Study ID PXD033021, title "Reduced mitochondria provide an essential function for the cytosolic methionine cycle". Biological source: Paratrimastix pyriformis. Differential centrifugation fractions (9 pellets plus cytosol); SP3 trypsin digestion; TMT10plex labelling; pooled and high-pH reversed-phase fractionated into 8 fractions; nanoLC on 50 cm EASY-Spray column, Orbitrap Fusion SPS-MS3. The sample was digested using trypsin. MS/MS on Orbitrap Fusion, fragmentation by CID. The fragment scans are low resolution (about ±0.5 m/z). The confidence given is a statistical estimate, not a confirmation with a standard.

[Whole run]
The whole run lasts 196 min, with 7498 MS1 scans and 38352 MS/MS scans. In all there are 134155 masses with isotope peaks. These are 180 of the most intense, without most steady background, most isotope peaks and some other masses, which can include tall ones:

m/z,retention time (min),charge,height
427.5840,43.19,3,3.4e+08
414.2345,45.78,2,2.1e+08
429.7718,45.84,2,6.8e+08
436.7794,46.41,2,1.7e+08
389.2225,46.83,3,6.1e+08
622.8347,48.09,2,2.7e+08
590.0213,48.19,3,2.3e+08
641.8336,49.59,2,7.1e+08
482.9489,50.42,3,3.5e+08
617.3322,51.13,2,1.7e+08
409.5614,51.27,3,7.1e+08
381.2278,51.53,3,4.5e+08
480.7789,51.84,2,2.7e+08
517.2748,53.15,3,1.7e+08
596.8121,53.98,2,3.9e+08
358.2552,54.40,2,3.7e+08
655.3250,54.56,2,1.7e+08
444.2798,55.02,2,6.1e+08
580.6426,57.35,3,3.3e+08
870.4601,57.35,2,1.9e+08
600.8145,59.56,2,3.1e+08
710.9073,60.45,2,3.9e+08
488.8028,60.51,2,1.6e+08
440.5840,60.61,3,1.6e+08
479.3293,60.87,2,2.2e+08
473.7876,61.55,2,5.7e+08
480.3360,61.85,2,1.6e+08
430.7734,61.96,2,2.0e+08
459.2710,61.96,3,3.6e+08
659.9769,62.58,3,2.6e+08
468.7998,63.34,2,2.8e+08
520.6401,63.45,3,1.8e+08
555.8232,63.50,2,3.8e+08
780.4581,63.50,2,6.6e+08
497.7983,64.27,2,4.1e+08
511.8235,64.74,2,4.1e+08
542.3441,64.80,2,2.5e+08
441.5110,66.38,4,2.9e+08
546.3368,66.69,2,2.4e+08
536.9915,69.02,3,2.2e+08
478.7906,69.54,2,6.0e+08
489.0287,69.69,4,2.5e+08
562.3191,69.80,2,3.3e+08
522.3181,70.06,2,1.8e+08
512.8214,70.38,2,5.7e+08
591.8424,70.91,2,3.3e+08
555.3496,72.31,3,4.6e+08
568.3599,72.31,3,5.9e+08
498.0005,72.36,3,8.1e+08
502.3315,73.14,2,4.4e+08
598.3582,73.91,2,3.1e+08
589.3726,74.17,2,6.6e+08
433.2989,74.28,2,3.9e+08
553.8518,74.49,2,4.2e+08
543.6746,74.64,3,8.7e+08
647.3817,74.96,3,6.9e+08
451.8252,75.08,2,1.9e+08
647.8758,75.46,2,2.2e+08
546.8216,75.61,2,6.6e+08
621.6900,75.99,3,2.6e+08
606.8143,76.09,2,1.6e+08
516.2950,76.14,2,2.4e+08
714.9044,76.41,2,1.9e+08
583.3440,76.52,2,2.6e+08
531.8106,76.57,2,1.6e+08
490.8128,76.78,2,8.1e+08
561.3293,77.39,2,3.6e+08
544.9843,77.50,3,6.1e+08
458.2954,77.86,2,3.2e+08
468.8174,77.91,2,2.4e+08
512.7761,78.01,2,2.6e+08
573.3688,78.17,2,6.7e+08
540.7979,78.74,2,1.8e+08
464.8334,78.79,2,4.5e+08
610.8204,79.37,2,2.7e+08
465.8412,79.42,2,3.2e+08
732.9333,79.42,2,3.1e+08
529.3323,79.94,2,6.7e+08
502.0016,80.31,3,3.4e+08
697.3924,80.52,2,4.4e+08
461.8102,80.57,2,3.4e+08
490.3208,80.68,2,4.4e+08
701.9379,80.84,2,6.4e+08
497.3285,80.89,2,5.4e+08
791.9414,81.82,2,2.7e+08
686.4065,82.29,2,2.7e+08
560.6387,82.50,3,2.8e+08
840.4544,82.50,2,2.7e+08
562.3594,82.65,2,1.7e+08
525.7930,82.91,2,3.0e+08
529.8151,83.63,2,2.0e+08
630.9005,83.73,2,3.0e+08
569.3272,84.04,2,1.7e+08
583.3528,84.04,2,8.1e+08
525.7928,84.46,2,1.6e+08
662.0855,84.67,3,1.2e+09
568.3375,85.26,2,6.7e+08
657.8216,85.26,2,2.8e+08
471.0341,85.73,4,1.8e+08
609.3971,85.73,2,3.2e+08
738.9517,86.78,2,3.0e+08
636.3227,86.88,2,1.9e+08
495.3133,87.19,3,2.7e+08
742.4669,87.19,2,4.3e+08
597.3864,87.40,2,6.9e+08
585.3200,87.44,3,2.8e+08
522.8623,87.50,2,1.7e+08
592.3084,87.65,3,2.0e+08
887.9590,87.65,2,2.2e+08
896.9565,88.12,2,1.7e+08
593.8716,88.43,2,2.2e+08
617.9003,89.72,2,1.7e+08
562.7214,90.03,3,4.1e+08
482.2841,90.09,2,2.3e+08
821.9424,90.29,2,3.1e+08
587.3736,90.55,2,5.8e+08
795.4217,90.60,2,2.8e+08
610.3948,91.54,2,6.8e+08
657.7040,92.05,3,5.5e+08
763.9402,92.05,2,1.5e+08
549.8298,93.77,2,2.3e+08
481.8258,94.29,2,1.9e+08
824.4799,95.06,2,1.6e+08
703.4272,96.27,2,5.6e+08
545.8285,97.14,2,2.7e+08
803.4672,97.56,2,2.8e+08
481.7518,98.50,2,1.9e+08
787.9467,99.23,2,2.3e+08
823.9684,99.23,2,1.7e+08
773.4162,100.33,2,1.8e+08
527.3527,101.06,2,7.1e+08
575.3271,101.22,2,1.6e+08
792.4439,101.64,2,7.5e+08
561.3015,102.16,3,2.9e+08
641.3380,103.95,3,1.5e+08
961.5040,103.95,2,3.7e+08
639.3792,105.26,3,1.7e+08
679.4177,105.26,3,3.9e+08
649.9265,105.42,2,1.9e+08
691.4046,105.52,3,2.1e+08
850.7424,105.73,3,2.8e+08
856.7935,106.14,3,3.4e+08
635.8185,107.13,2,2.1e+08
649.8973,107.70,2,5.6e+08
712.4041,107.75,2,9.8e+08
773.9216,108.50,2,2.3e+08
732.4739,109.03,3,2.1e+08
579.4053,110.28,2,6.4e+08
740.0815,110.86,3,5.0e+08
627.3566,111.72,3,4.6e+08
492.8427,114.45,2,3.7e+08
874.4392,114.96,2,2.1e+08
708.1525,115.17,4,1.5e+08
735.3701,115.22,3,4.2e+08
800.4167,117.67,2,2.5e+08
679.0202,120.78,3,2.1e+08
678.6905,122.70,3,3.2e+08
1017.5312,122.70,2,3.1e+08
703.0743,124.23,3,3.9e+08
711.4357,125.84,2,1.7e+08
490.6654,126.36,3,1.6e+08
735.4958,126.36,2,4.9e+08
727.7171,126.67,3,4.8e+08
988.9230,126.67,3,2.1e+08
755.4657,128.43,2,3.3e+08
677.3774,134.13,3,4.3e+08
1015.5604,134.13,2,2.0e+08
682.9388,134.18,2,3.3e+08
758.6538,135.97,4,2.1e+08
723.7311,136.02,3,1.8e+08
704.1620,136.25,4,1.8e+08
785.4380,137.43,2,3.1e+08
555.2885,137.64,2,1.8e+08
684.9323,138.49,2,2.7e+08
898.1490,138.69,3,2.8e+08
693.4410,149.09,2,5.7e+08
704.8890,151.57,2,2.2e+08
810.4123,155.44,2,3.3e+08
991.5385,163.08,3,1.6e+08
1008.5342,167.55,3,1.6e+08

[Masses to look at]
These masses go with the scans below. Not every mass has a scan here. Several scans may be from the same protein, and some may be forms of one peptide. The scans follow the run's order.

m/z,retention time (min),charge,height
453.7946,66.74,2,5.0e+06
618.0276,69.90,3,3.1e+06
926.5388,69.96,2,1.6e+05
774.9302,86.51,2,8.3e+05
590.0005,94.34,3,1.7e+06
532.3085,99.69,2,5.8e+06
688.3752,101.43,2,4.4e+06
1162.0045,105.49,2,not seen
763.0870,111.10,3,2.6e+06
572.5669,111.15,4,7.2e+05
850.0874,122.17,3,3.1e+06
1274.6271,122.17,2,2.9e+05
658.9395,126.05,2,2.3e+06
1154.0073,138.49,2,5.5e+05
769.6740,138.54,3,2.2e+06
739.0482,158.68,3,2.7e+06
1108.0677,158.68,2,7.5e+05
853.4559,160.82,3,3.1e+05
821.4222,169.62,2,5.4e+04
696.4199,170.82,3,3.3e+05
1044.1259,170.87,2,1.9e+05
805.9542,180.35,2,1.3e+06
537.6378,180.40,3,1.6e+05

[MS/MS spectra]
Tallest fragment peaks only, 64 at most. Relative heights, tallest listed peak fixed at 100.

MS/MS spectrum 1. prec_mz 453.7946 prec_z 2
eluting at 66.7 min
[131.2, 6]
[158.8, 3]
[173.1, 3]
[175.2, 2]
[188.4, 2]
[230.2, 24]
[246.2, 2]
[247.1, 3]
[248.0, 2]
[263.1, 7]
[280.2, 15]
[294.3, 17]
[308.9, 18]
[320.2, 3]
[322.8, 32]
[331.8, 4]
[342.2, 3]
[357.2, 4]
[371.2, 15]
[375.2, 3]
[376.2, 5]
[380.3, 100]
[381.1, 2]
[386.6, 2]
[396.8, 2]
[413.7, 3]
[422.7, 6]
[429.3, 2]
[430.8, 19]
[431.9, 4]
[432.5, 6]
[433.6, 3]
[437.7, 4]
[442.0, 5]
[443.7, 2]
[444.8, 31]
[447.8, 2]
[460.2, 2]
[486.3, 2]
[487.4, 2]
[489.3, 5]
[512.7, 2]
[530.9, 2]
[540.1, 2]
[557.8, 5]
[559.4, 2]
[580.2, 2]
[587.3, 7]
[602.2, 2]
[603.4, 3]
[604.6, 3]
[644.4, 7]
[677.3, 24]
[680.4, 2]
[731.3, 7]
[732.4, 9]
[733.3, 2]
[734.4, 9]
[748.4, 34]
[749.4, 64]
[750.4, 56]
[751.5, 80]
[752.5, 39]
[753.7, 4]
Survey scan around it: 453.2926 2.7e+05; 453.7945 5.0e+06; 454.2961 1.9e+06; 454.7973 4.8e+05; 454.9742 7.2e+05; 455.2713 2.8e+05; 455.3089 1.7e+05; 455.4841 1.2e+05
Peak identities: no assignments
Putative peptide: no confident match

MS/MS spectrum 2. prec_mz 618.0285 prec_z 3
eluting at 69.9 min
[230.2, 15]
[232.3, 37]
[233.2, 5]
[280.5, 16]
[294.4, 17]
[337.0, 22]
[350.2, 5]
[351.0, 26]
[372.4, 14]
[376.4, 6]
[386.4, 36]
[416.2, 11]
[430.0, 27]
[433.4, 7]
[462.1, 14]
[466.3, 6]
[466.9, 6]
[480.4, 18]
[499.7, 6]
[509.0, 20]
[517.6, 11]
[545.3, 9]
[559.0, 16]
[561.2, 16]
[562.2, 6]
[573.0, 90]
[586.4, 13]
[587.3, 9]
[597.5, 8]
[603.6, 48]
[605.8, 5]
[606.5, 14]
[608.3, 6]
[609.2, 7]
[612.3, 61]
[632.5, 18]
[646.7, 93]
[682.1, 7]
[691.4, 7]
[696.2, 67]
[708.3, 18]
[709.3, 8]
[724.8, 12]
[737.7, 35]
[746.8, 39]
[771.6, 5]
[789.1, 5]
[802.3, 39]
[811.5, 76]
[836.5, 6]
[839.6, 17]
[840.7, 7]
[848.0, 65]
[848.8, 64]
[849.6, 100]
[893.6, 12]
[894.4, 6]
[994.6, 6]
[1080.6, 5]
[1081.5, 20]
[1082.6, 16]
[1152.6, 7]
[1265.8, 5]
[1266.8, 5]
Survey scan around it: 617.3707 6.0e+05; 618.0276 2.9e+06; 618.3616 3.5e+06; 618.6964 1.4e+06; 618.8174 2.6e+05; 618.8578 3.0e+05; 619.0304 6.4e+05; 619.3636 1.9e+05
Peak identities: 232.3 y2, 462.1 y4, 561.2 y5, 708.3 y6, 836.5 y7, 893.6 y8, 994.6 y9, 1081.5 y10, 1152.6 y11, 1265.8 y12, 294.4 b1++, 351.0 b2++, 771.6 b3, 386.4 b3++, 430.0 b4++, 480.4 b5++, 509.0 b6++, 573.0 b7++, 646.7 b8++, 696.2 b9++, 746.8 b10++, 839.6 b12++, 691.4 y6-NH3, 737.7 b10-H2O++, 612.3 p-H2O+++, 562.2 y5 isotope, 709.3 y6 isotope, 894.4 y8 isotope, 1082.6 y10 isotope
Putative peptide: [TMT6plex]-K[TMT6plex]IASTGQFVTEGR, 99%
Protein: (d)CMP kinase (PAPYR_1204, A0ABQ8USD4)

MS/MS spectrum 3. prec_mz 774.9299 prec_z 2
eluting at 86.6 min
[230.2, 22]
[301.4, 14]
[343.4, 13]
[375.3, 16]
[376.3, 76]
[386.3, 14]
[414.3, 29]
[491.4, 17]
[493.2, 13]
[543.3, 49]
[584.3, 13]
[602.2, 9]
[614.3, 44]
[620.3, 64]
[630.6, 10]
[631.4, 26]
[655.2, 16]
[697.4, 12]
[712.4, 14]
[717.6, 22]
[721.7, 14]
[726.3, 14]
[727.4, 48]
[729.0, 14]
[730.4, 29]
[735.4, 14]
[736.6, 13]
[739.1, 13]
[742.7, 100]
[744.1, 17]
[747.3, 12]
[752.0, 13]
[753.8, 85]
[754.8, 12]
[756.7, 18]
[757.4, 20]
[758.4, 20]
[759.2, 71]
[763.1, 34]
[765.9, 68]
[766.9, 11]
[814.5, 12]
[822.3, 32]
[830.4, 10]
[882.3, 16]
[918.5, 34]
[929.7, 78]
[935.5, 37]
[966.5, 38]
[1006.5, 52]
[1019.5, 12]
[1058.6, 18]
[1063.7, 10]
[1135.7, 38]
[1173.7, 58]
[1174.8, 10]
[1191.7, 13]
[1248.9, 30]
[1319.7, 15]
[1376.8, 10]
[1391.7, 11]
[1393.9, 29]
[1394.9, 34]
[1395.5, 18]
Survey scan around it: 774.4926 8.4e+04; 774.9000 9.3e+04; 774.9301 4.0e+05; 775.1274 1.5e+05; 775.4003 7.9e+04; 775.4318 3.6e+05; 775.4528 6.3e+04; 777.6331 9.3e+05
Peak identities: 376.3 y1, 491.4 y2, 620.3 y3, 735.4 y4, 822.3 y5, 935.5 y6, 1006.5 y7, 1135.7 y8, 301.4 b1, 414.3 b2, 543.3 b3, 614.3 b4, 727.4 b5, 814.5 b6, 929.7 b7, 1058.6 b8, 1173.7 b9, 386.3 a2, 765.9 p-H2O++, 1174.8 b9 isotope
Putative peptide: [TMT6plex]-AIEALSDEDK[TMT6plex], 99%
Protein: ATP-dependent RNA helicase DOB1 (PAPYR_3393, A0ABQ8UMG4)

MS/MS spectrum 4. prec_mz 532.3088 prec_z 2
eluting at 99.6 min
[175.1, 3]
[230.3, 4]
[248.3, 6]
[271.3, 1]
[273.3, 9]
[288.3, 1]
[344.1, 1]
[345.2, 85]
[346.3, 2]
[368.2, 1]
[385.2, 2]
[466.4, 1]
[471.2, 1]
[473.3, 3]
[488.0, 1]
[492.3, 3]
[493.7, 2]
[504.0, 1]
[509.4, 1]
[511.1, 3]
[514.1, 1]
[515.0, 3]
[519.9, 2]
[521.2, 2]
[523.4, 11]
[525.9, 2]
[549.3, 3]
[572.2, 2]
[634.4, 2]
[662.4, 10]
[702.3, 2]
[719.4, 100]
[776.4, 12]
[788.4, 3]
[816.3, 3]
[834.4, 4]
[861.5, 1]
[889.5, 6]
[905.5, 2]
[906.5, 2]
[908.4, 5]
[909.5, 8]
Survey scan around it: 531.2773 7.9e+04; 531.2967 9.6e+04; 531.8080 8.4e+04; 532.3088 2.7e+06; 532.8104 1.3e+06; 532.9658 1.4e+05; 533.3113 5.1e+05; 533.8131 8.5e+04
Peak identities: 175.1 y1, 288.3 y2, 572.2 y5, 719.4 y6, 345.2 b1, 492.3 b2, 549.3 b3, 662.4 b4, 776.4 b5, 889.5 b6, 523.4 p-H2O++
Putative peptide: [TMT6plex]-N[Deamidated]FGINLR, 99%
Protein: 60S ribosomal protein L18a (PAPYR_6973, A0ABQ8UL49)

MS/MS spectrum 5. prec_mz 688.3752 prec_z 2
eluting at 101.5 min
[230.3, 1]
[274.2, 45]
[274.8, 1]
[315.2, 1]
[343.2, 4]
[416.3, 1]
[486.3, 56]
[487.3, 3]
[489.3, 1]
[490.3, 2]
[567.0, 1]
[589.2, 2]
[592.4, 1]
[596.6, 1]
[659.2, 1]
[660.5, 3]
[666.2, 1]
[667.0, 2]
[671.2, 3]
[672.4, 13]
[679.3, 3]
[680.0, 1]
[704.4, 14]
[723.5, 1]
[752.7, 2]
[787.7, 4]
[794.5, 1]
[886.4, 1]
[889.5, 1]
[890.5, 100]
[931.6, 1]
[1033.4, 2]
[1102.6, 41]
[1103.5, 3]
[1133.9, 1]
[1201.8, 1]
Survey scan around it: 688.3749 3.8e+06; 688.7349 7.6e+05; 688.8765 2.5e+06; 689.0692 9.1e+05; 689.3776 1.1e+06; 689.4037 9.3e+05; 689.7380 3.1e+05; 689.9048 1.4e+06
Peak identities: 274.2 y2, 486.3 y4, 672.4 y6, 1033.4 y9, 343.2 b1, 490.3 b2, 589.2 b3, 704.4 b4, 890.5 b6, 1102.6 b8, 679.3 p-H2O++, 487.3 y4 isotope, 1103.5 b8 isotope
Putative peptide: [TMT6plex]-IFVDADPDVR, 99%
Protein: Uridine kinase (PAPYR_1120, A0ABQ8UTL6)

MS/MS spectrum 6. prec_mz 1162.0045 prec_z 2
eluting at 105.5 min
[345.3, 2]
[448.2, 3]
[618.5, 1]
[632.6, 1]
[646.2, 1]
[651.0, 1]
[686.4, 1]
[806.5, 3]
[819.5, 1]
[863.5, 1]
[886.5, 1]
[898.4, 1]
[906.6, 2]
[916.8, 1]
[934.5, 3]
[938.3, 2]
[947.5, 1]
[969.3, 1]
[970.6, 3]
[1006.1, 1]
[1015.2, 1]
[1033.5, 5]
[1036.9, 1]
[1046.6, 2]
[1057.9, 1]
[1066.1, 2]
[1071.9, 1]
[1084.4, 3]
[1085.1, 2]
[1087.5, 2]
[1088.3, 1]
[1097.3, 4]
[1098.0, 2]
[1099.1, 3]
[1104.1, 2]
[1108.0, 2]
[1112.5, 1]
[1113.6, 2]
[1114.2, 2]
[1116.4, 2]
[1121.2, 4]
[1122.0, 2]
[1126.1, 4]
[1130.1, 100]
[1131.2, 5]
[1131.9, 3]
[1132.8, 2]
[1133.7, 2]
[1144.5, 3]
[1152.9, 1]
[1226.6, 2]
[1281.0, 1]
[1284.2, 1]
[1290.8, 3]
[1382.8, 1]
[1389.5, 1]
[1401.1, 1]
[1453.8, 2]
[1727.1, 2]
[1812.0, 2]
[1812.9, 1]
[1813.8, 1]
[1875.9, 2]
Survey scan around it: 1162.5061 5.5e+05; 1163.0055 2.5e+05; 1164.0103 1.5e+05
Peak identities: 448.2 y4, 345.3 b1, 806.5 b5, 934.5 b7, 1290.8 b10, 906.6 a7
Putative peptide: [TMT6plex]-DTSLC[Carbamidomethyl]GAVEQM[Oxidation]YC[Carbamidomethyl]DMAAR, 90%
Protein: 60S ribosomal protein L18a (PAPYR_6973, A0ABQ8UL49)

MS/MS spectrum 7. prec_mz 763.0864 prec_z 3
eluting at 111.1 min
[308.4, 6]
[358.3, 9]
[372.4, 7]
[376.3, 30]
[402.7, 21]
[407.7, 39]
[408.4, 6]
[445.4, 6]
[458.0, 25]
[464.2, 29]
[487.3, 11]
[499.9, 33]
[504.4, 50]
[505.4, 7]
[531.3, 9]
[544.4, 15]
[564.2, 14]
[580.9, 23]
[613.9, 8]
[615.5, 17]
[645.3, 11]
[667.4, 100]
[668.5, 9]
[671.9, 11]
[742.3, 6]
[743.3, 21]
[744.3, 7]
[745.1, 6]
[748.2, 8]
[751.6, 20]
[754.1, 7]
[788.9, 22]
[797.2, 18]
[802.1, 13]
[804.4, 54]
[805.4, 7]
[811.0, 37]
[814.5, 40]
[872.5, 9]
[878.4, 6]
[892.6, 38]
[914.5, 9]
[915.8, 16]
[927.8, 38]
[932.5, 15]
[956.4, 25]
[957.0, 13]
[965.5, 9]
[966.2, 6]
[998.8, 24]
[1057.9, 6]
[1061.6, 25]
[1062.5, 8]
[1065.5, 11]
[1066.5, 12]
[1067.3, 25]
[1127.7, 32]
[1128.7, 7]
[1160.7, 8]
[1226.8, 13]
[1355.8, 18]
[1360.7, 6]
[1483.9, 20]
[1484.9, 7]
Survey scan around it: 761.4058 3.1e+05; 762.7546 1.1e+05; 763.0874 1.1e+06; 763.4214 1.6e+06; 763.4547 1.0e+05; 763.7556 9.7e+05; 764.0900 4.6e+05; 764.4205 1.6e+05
Peak identities: 376.3 y1, 504.4 y2, 667.4 y3, 804.4 y4, 402.7 y4++, 932.5 y5, 1061.6 y6, 531.3 y6++, 1160.7 y7, 580.9 y7++, 645.3 y8++, 1360.7 y9, 872.5 y13++, 965.5 y15++, 358.3 b1, 445.4 b2, 544.4 b3, 615.5 b4, 308.4 b4++, 743.3 b5, 372.4 b5++, 814.5 b6, 407.7 b6++, 927.8 b7, 998.8 b8, 499.9 b8++, 1127.7 b9, 564.2 b9++, 1226.8 b10, 613.9 b10++, 1355.8 b11, 1483.9 b12, 742.3 b12++, 811.0 b13++, 892.6 b14++, 487.3 y2-NH3, 914.5 y5-H2O, 671.9 y9-H2O++, 802.1 b13-H2O++, 956.4 b15++ or y15-H2O++, 505.4 y2 isotope, 668.5 y3 isotope, 744.3 b5 isotope, 805.4 y4 isotope, 1062.5 y6 isotope, 1128.7 b9 isotope, 1484.9 b12 isotope
Putative peptide: [TMT6plex]-QSVAQALAEVEQHYQK[TMT6plex], 99%
Protein: ATP-dependent RNA helicase DOB1 (PAPYR_3393, A0ABQ8UMG4)

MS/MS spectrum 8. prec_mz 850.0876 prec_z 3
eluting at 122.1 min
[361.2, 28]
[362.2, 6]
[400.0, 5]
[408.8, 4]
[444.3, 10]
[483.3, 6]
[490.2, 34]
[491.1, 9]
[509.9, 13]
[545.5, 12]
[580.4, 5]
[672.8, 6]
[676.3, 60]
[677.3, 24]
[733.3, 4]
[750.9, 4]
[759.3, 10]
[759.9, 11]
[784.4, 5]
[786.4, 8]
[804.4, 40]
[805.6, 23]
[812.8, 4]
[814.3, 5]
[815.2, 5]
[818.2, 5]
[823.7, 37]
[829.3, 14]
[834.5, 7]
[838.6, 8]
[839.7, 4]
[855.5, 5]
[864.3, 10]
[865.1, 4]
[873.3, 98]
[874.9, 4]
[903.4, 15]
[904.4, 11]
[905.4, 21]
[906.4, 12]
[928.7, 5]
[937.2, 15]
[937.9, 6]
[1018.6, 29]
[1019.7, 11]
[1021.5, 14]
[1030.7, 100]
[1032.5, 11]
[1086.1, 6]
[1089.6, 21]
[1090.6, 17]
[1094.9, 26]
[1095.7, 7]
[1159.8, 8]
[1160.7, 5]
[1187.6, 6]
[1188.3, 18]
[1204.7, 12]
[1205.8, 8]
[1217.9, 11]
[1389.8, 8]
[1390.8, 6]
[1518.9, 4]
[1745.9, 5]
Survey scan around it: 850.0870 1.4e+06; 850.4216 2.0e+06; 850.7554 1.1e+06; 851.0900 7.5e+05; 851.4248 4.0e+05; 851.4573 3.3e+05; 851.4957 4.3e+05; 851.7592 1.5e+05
Peak identities: 361.2 y2, 490.2 y3, 676.3 y4, 804.4 y5, 903.4 y6, 1159.8 y8, 580.4 y8++, 672.8 y10++, 733.3 b4, 834.5 b5, 905.4 b6, 1018.6 b7, 509.9 b7++, 1089.6 b8, 545.5 b8++, 1204.7 b9, 1389.8 b11, 759.3 b12++, 823.7 b13++, 873.3 b14++, 937.2 b15++, 1187.6 b18++, 786.4 y5-H2O, 864.3 b14-H2O++, 1021.5 b16-H2O++ or b16-NH3++, 362.2 y2 isotope, 491.1 y3 isotope, 677.3 y4 isotope, 805.6 y5 isotope, 906.4 b6 isotope, 1019.7 b7 isotope, 1090.6 b8 isotope, 1160.7 y8 isotope, 1205.8 b9 isotope, 1390.8 b11 isotope
Putative peptide: [TMT6plex]-IC[Carbamidomethyl]ETTALADGQQQVQWEWR, 99%
Protein: Man1/Src1-like C-terminal domain-containing protein (PAPYR_8339, A0ABQ8UGJ0)

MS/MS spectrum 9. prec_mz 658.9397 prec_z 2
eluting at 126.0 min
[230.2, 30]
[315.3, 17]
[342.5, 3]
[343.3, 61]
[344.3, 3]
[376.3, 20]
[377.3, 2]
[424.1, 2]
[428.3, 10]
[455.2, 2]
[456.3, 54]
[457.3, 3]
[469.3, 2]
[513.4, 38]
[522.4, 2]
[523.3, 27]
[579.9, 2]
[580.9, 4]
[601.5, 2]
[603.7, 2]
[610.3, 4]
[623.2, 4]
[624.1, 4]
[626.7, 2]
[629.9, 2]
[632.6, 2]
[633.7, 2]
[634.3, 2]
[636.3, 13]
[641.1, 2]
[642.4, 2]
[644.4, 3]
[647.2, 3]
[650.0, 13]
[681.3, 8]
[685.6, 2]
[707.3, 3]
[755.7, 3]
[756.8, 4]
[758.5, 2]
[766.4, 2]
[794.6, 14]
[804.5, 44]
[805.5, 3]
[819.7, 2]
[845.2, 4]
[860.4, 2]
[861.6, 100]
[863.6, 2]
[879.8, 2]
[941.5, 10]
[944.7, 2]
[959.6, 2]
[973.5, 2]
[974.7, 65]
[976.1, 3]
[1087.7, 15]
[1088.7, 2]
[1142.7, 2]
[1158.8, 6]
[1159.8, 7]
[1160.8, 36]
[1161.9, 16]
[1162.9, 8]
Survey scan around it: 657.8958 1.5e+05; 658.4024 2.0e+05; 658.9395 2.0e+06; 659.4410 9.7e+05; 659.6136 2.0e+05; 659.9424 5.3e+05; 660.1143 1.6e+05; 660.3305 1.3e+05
Peak identities: 376.3 y1, 523.3 y2, 636.3 y3, 707.3 y4, 804.5 y5, 861.6 y6, 974.7 y7, 343.3 b1, 456.3 b2, 513.4 b3, 610.3 b4, 681.3 b5, 794.6 b6, 941.5 b7, 315.3 a1, 428.3 a2, 650.0 p-H2O++, 377.3 y1 isotope, 457.3 b2 isotope, 805.5 y5 isotope
Putative peptide: [TMT6plex]-LIGPALFK[TMT6plex], 99%
Protein: Prefoldin beta subunit (PAPYR_2486, A0ABQ8UU05)

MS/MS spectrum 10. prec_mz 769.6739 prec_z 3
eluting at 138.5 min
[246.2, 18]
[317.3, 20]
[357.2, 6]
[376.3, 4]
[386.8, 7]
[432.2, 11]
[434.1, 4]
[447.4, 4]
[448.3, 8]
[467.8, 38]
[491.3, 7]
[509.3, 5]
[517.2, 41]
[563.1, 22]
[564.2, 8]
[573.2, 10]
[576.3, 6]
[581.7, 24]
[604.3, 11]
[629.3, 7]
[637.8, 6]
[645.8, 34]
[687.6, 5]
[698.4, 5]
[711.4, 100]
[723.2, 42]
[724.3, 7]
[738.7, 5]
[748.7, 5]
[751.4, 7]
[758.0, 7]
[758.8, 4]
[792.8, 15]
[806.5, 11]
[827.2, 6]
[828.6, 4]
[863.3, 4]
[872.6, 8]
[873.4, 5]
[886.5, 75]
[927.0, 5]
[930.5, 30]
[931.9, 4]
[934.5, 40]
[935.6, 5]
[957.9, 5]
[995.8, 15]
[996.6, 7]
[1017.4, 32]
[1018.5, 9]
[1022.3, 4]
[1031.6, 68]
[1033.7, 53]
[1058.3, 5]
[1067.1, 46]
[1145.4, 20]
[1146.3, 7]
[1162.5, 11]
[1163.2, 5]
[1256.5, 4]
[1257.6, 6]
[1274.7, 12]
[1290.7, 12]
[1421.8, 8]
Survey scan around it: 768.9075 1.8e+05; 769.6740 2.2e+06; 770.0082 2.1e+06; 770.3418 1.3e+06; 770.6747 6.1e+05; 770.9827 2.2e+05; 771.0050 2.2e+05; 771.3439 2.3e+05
Relative to scan 6, the neutral mass is about 15.99 Da lighter. The peaks in common include that scan's b5, b7, b10 and y4.
Peak identities: 246.2 y2, 317.3 y3, 448.3 y4, 563.1 y5, 886.5 y7, 1017.4 y8, 509.3 y8++, 1145.4 y9, 1274.7 y10, 637.8 y10++, 687.6 y11++, 751.4 y13++, 806.5 b5, 863.3 b6, 432.2 b6++, 934.5 b7, 467.8 b7++, 1033.7 b8, 1162.5 b9, 581.7 b9++, 1290.7 b10, 645.8 b10++, 1421.8 b11, 711.4 b11++, 792.8 b12++, 930.5 b14++, 995.8 b15++, 1031.6 b16++, 1067.1 b17++, 1256.5 y10-H2O, 573.2 y9++ or b9-H2O++, 723.2 y6 or y12++, 564.2 y5 isotope, 935.6 b7 isotope, 1018.5 y8 isotope, 1146.3 y9 isotope
Putative peptide: [TMT6plex]-DTSLC[Carbamidomethyl]GAVEQMYC[Carbamidomethyl]DMAAR, 99%
Protein: 60S ribosomal protein L18a (PAPYR_6973, A0ABQ8UL49)

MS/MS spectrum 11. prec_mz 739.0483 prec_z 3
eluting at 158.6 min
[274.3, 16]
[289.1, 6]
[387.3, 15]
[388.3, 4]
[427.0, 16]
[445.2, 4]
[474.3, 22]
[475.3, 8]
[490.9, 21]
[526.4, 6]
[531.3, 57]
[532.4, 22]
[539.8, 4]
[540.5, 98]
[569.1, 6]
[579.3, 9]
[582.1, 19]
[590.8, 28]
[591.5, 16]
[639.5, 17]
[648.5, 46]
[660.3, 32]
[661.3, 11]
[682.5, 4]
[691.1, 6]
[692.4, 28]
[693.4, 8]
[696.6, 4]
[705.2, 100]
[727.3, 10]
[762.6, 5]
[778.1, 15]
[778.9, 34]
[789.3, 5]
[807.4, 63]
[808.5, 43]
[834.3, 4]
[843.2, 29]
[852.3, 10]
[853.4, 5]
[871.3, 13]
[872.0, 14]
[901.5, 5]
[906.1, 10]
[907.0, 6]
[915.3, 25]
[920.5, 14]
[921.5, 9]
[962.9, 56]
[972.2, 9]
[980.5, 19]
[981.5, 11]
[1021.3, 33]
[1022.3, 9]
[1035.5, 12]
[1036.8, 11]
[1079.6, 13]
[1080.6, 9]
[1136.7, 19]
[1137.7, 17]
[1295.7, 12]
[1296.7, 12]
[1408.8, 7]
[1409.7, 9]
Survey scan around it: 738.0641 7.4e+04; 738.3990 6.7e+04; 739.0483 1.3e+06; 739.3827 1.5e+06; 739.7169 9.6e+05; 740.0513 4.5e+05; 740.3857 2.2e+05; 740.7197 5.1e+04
Peak identities: 274.3 y2, 387.3 y3, 474.3 y4, 531.3 y5, 660.3 y6, 807.4 y7, 920.5 y8, 1035.5 y9, 1136.7 y10, 569.1 y10++, 682.5 y12++, 762.6 y13++, 579.3 b3, 692.4 b4, 852.3 b5, 980.5 b6, 490.9 b6++, 1079.6 b7, 540.5 b7++, 590.8 b8++, 1295.7 b9, 648.5 b9++, 1408.8 b10, 705.2 b10++, 778.9 b11++, 843.2 b12++, 871.3 b13++, 915.3 b14++, 1021.3 b16++, 789.3 y7-H2O, 582.1 b8-H2O++, 639.5 b9-H2O++, 906.1 b14-H2O++, 388.3 y3 isotope, 475.3 y4 isotope, 532.4 y5 isotope, 661.3 y6 isotope, 693.4 b4 isotope, 853.4 b5 isotope, 921.5 y8 isotope, 981.5 b6 isotope, 1080.6 b7 isotope, 1137.7 y10 isotope, 1296.7 b9 isotope
Putative peptide: [TMT6plex]-FSDIC[Carbamidomethyl]QVTDIFEGSIVR, 99%
Protein: ATP-dependent RNA helicase DOB1 (PAPYR_3393, A0ABQ8UMG4)

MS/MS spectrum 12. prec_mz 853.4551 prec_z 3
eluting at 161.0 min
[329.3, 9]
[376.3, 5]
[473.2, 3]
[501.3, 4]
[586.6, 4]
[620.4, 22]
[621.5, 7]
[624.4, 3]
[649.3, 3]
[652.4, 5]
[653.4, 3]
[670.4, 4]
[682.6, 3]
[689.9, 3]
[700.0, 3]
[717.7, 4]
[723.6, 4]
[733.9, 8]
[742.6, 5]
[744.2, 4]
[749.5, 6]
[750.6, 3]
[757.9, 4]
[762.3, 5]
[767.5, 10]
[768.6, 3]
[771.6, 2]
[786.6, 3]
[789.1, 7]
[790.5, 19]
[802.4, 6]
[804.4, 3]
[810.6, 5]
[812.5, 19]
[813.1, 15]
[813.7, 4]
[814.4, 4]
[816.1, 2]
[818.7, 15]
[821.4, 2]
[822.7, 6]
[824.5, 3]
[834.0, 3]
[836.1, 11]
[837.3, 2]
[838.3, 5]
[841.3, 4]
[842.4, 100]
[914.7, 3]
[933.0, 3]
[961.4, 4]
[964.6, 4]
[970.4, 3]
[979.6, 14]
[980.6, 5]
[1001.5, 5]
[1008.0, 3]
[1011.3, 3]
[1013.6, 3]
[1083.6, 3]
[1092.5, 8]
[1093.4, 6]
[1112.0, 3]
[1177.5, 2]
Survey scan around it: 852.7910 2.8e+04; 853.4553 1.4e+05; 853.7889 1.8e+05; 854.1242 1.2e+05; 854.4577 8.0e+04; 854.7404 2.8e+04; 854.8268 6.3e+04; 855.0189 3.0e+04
Peak identities: 376.3 y1, 620.4 y3, 979.6 y6, 329.3 b1, 652.4 b4, 767.5 b5, 790.5 b12++, 621.5 y3 isotope, 653.4 b4 isotope, 768.6 b5 isotope, 980.6 y6 isotope
Putative peptide: [TMT6plex]-VPLLDPVEDMQIDDEPFK[TMT6plex], 90%
Protein: ATP-dependent RNA helicase DOB1 (PAPYR_3393, A0ABQ8UMG4)

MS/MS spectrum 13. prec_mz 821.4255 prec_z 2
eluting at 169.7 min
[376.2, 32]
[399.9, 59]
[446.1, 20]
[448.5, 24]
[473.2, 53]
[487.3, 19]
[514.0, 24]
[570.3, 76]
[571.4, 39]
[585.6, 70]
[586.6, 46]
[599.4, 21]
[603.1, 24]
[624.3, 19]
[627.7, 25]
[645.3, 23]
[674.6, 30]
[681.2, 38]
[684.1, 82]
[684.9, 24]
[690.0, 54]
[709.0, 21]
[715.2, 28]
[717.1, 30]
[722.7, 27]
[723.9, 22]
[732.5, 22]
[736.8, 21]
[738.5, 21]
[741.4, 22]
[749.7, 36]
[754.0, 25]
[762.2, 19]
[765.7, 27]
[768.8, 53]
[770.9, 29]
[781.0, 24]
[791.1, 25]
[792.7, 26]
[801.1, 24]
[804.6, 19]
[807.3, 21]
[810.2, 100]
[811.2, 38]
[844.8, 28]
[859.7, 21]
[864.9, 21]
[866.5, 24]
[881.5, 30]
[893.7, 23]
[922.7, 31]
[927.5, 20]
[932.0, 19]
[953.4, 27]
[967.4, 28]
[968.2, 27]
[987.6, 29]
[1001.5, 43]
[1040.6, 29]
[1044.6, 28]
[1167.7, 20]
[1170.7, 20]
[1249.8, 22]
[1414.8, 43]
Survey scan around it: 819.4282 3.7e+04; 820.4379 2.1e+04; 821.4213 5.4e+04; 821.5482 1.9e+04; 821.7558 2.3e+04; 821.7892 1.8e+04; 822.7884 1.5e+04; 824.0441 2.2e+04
Peak identities: no assignments
Putative peptide: no reliable match

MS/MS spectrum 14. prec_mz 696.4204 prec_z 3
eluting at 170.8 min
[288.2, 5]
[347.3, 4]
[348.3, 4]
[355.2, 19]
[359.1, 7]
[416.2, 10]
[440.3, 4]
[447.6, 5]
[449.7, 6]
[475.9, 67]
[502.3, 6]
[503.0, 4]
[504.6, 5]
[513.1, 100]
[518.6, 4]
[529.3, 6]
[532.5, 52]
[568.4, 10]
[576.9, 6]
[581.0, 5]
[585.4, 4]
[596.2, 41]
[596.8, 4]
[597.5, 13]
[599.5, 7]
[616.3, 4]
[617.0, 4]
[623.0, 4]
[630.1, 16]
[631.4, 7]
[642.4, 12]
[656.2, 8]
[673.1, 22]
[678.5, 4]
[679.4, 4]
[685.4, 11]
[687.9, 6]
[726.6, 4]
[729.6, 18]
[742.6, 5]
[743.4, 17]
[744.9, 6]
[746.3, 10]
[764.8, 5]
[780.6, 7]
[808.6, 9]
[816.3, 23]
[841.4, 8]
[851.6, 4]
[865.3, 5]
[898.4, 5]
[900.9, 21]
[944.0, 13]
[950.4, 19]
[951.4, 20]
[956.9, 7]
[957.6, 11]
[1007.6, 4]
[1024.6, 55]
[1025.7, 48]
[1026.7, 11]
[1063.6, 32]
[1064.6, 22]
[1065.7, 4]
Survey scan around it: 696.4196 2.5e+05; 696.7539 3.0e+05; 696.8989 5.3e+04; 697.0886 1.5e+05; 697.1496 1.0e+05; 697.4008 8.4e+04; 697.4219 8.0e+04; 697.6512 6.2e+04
Peak identities: 288.2 y2, 502.3 y4, 630.1 y5, 743.4 y6, 1024.6 y9, 513.1 y9++, 596.2 b4, 950.4 b8, 475.9 b8++, 1063.6 b9, 532.5 b9++, 616.3 b11++, 673.1 b12++, 729.6 b13++, 568.4 a4, 746.3 y14++ or b6-H2O, 900.9 y17++ or b16++, 1064.6 b9 isotope
Putative peptide: [TMT6plex]-GLPVPAEGLPAILQDVIR, 99%
Protein: (d)CMP kinase (PAPYR_1204, A0ABQ8USD4)

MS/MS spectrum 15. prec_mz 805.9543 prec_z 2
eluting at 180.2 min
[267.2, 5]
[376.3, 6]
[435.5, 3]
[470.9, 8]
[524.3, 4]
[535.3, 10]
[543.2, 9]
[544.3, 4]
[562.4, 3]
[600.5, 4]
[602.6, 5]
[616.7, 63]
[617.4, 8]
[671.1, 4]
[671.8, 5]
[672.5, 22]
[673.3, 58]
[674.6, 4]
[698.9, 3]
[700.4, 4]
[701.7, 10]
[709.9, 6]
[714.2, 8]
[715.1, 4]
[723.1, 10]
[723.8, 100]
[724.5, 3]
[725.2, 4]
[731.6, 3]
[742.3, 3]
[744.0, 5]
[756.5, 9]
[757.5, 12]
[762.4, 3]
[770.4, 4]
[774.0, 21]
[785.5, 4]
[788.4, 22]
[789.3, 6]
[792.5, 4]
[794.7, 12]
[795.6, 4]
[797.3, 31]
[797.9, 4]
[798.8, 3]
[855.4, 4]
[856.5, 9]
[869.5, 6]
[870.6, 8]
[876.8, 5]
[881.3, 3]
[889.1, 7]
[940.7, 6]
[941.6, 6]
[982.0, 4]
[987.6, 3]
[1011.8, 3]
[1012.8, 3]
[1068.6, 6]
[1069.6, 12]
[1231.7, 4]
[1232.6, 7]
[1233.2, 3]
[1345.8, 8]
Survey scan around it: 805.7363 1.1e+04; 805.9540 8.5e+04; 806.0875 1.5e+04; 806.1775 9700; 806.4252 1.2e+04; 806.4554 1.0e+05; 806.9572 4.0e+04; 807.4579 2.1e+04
Peak identities: 267.2 y2, 543.2 y4, 742.3 y6, 855.4 y7, 600.5 b3, 756.5 b5, 869.5 b6, 940.7 b7, 1068.6 b8, 1231.7 b9, 797.3 p-H2O++
Putative peptide: [TMT6plex]-ELQGVLAQYLTF, 90%
Protein: Uridine kinase (PAPYR_1120, A0ABQ8UTL6)

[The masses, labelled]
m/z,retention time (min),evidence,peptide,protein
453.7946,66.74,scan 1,no label,-
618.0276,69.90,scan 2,[TMT6plex]-K[TMT6plex]IASTGQFVTEGR,(d)CMP kinase (A0ABQ8USD4)
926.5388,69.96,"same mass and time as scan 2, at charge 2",[TMT6plex]-K[TMT6plex]IASTGQFVTEGR,(d)CMP kinase (A0ABQ8USD4)
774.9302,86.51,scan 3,[TMT6plex]-AIEALSDEDK[TMT6plex],ATP-dependent RNA helicase DOB1 (A0ABQ8UMG4)
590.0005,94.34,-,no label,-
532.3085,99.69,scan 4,[TMT6plex]-N[Deamidated]FGINLR,60S ribosomal protein L18a (A0ABQ8UL49)
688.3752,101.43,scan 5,[TMT6plex]-IFVDADPDVR,Uridine kinase (A0ABQ8UTL6)
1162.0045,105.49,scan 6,[TMT6plex]-DTSLC[Carbamidomethyl]GAVEQM[Oxidation]YC[Carbamidomethyl]DMAAR,60S ribosomal protein L18a (A0ABQ8UL49)
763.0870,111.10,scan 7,[TMT6plex]-QSVAQALAEVEQHYQK[TMT6plex],ATP-dependent RNA helicase DOB1 (A0ABQ8UMG4)
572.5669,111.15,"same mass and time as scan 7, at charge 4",[TMT6plex]-QSVAQALAEVEQHYQK[TMT6plex],ATP-dependent RNA helicase DOB1 (A0ABQ8UMG4)
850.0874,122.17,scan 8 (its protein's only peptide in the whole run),[TMT6plex]-IC[Carbamidomethyl]ETTALADGQQQVQWEWR,Man1/Src1-like C-terminal domain-containing protein (A0ABQ8UGJ0) (rests on one peptide)
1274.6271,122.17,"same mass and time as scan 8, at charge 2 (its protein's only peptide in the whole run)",[TMT6plex]-IC[Carbamidomethyl]ETTALADGQQQVQWEWR,Man1/Src1-like C-terminal domain-containing protein (A0ABQ8UGJ0) (rests on one peptide)
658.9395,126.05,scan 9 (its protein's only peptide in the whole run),[TMT6plex]-LIGPALFK[TMT6plex],Prefoldin beta subunit (A0ABQ8UU05) (rests on one peptide)
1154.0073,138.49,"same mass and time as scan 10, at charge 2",[TMT6plex]-DTSLC[Carbamidomethyl]GAVEQMYC[Carbamidomethyl]DMAAR,60S ribosomal protein L18a (A0ABQ8UL49)
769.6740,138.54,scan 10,[TMT6plex]-DTSLC[Carbamidomethyl]GAVEQMYC[Carbamidomethyl]DMAAR,60S ribosomal protein L18a (A0ABQ8UL49)
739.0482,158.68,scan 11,[TMT6plex]-FSDIC[Carbamidomethyl]QVTDIFEGSIVR,ATP-dependent RNA helicase DOB1 (A0ABQ8UMG4)
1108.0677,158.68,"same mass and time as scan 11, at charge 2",[TMT6plex]-FSDIC[Carbamidomethyl]QVTDIFEGSIVR,ATP-dependent RNA helicase DOB1 (A0ABQ8UMG4)
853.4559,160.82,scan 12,[TMT6plex]-VPLLDPVEDMQIDDEPFK[TMT6plex],ATP-dependent RNA helicase DOB1 (A0ABQ8UMG4)
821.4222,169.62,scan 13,no label,-
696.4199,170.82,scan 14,[TMT6plex]-GLPVPAEGLPAILQDVIR,(d)CMP kinase (A0ABQ8USD4)
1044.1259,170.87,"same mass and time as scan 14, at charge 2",[TMT6plex]-GLPVPAEGLPAILQDVIR,(d)CMP kinase (A0ABQ8USD4)
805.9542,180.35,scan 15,[TMT6plex]-ELQGVLAQYLTF,Uridine kinase (A0ABQ8UTL6)
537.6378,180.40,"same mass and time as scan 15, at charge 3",[TMT6plex]-ELQGVLAQYLTF,Uridine kinase (A0ABQ8UTL6)

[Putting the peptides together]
- Scans 2 and 14: 2 peptides of (d)CMP kinase (PAPYR_1204, A0ABQ8USD4). These scans cover residues 117-129 and 164-181 of its 233 residues.
- Scans 3, 7, 11 and 12: 4 peptides of ATP-dependent RNA helicase DOB1 (PAPYR_3393, A0ABQ8UMG4). These scans cover residues 421-430, 875-908 and 1112-1128 of its 1175 residues.
- Scans 4, 6 and 10: 2 peptides of 60S ribosomal protein L18a (PAPYR_6973, A0ABQ8UL49). These scans cover residues 72-78 and 94-111 of its 174 residues.
- Scans 5 and 15: 2 peptides of Uridine kinase (PAPYR_1120, A0ABQ8UTL6). These scans cover residues 180-189 and 204-215 of its 301 residues.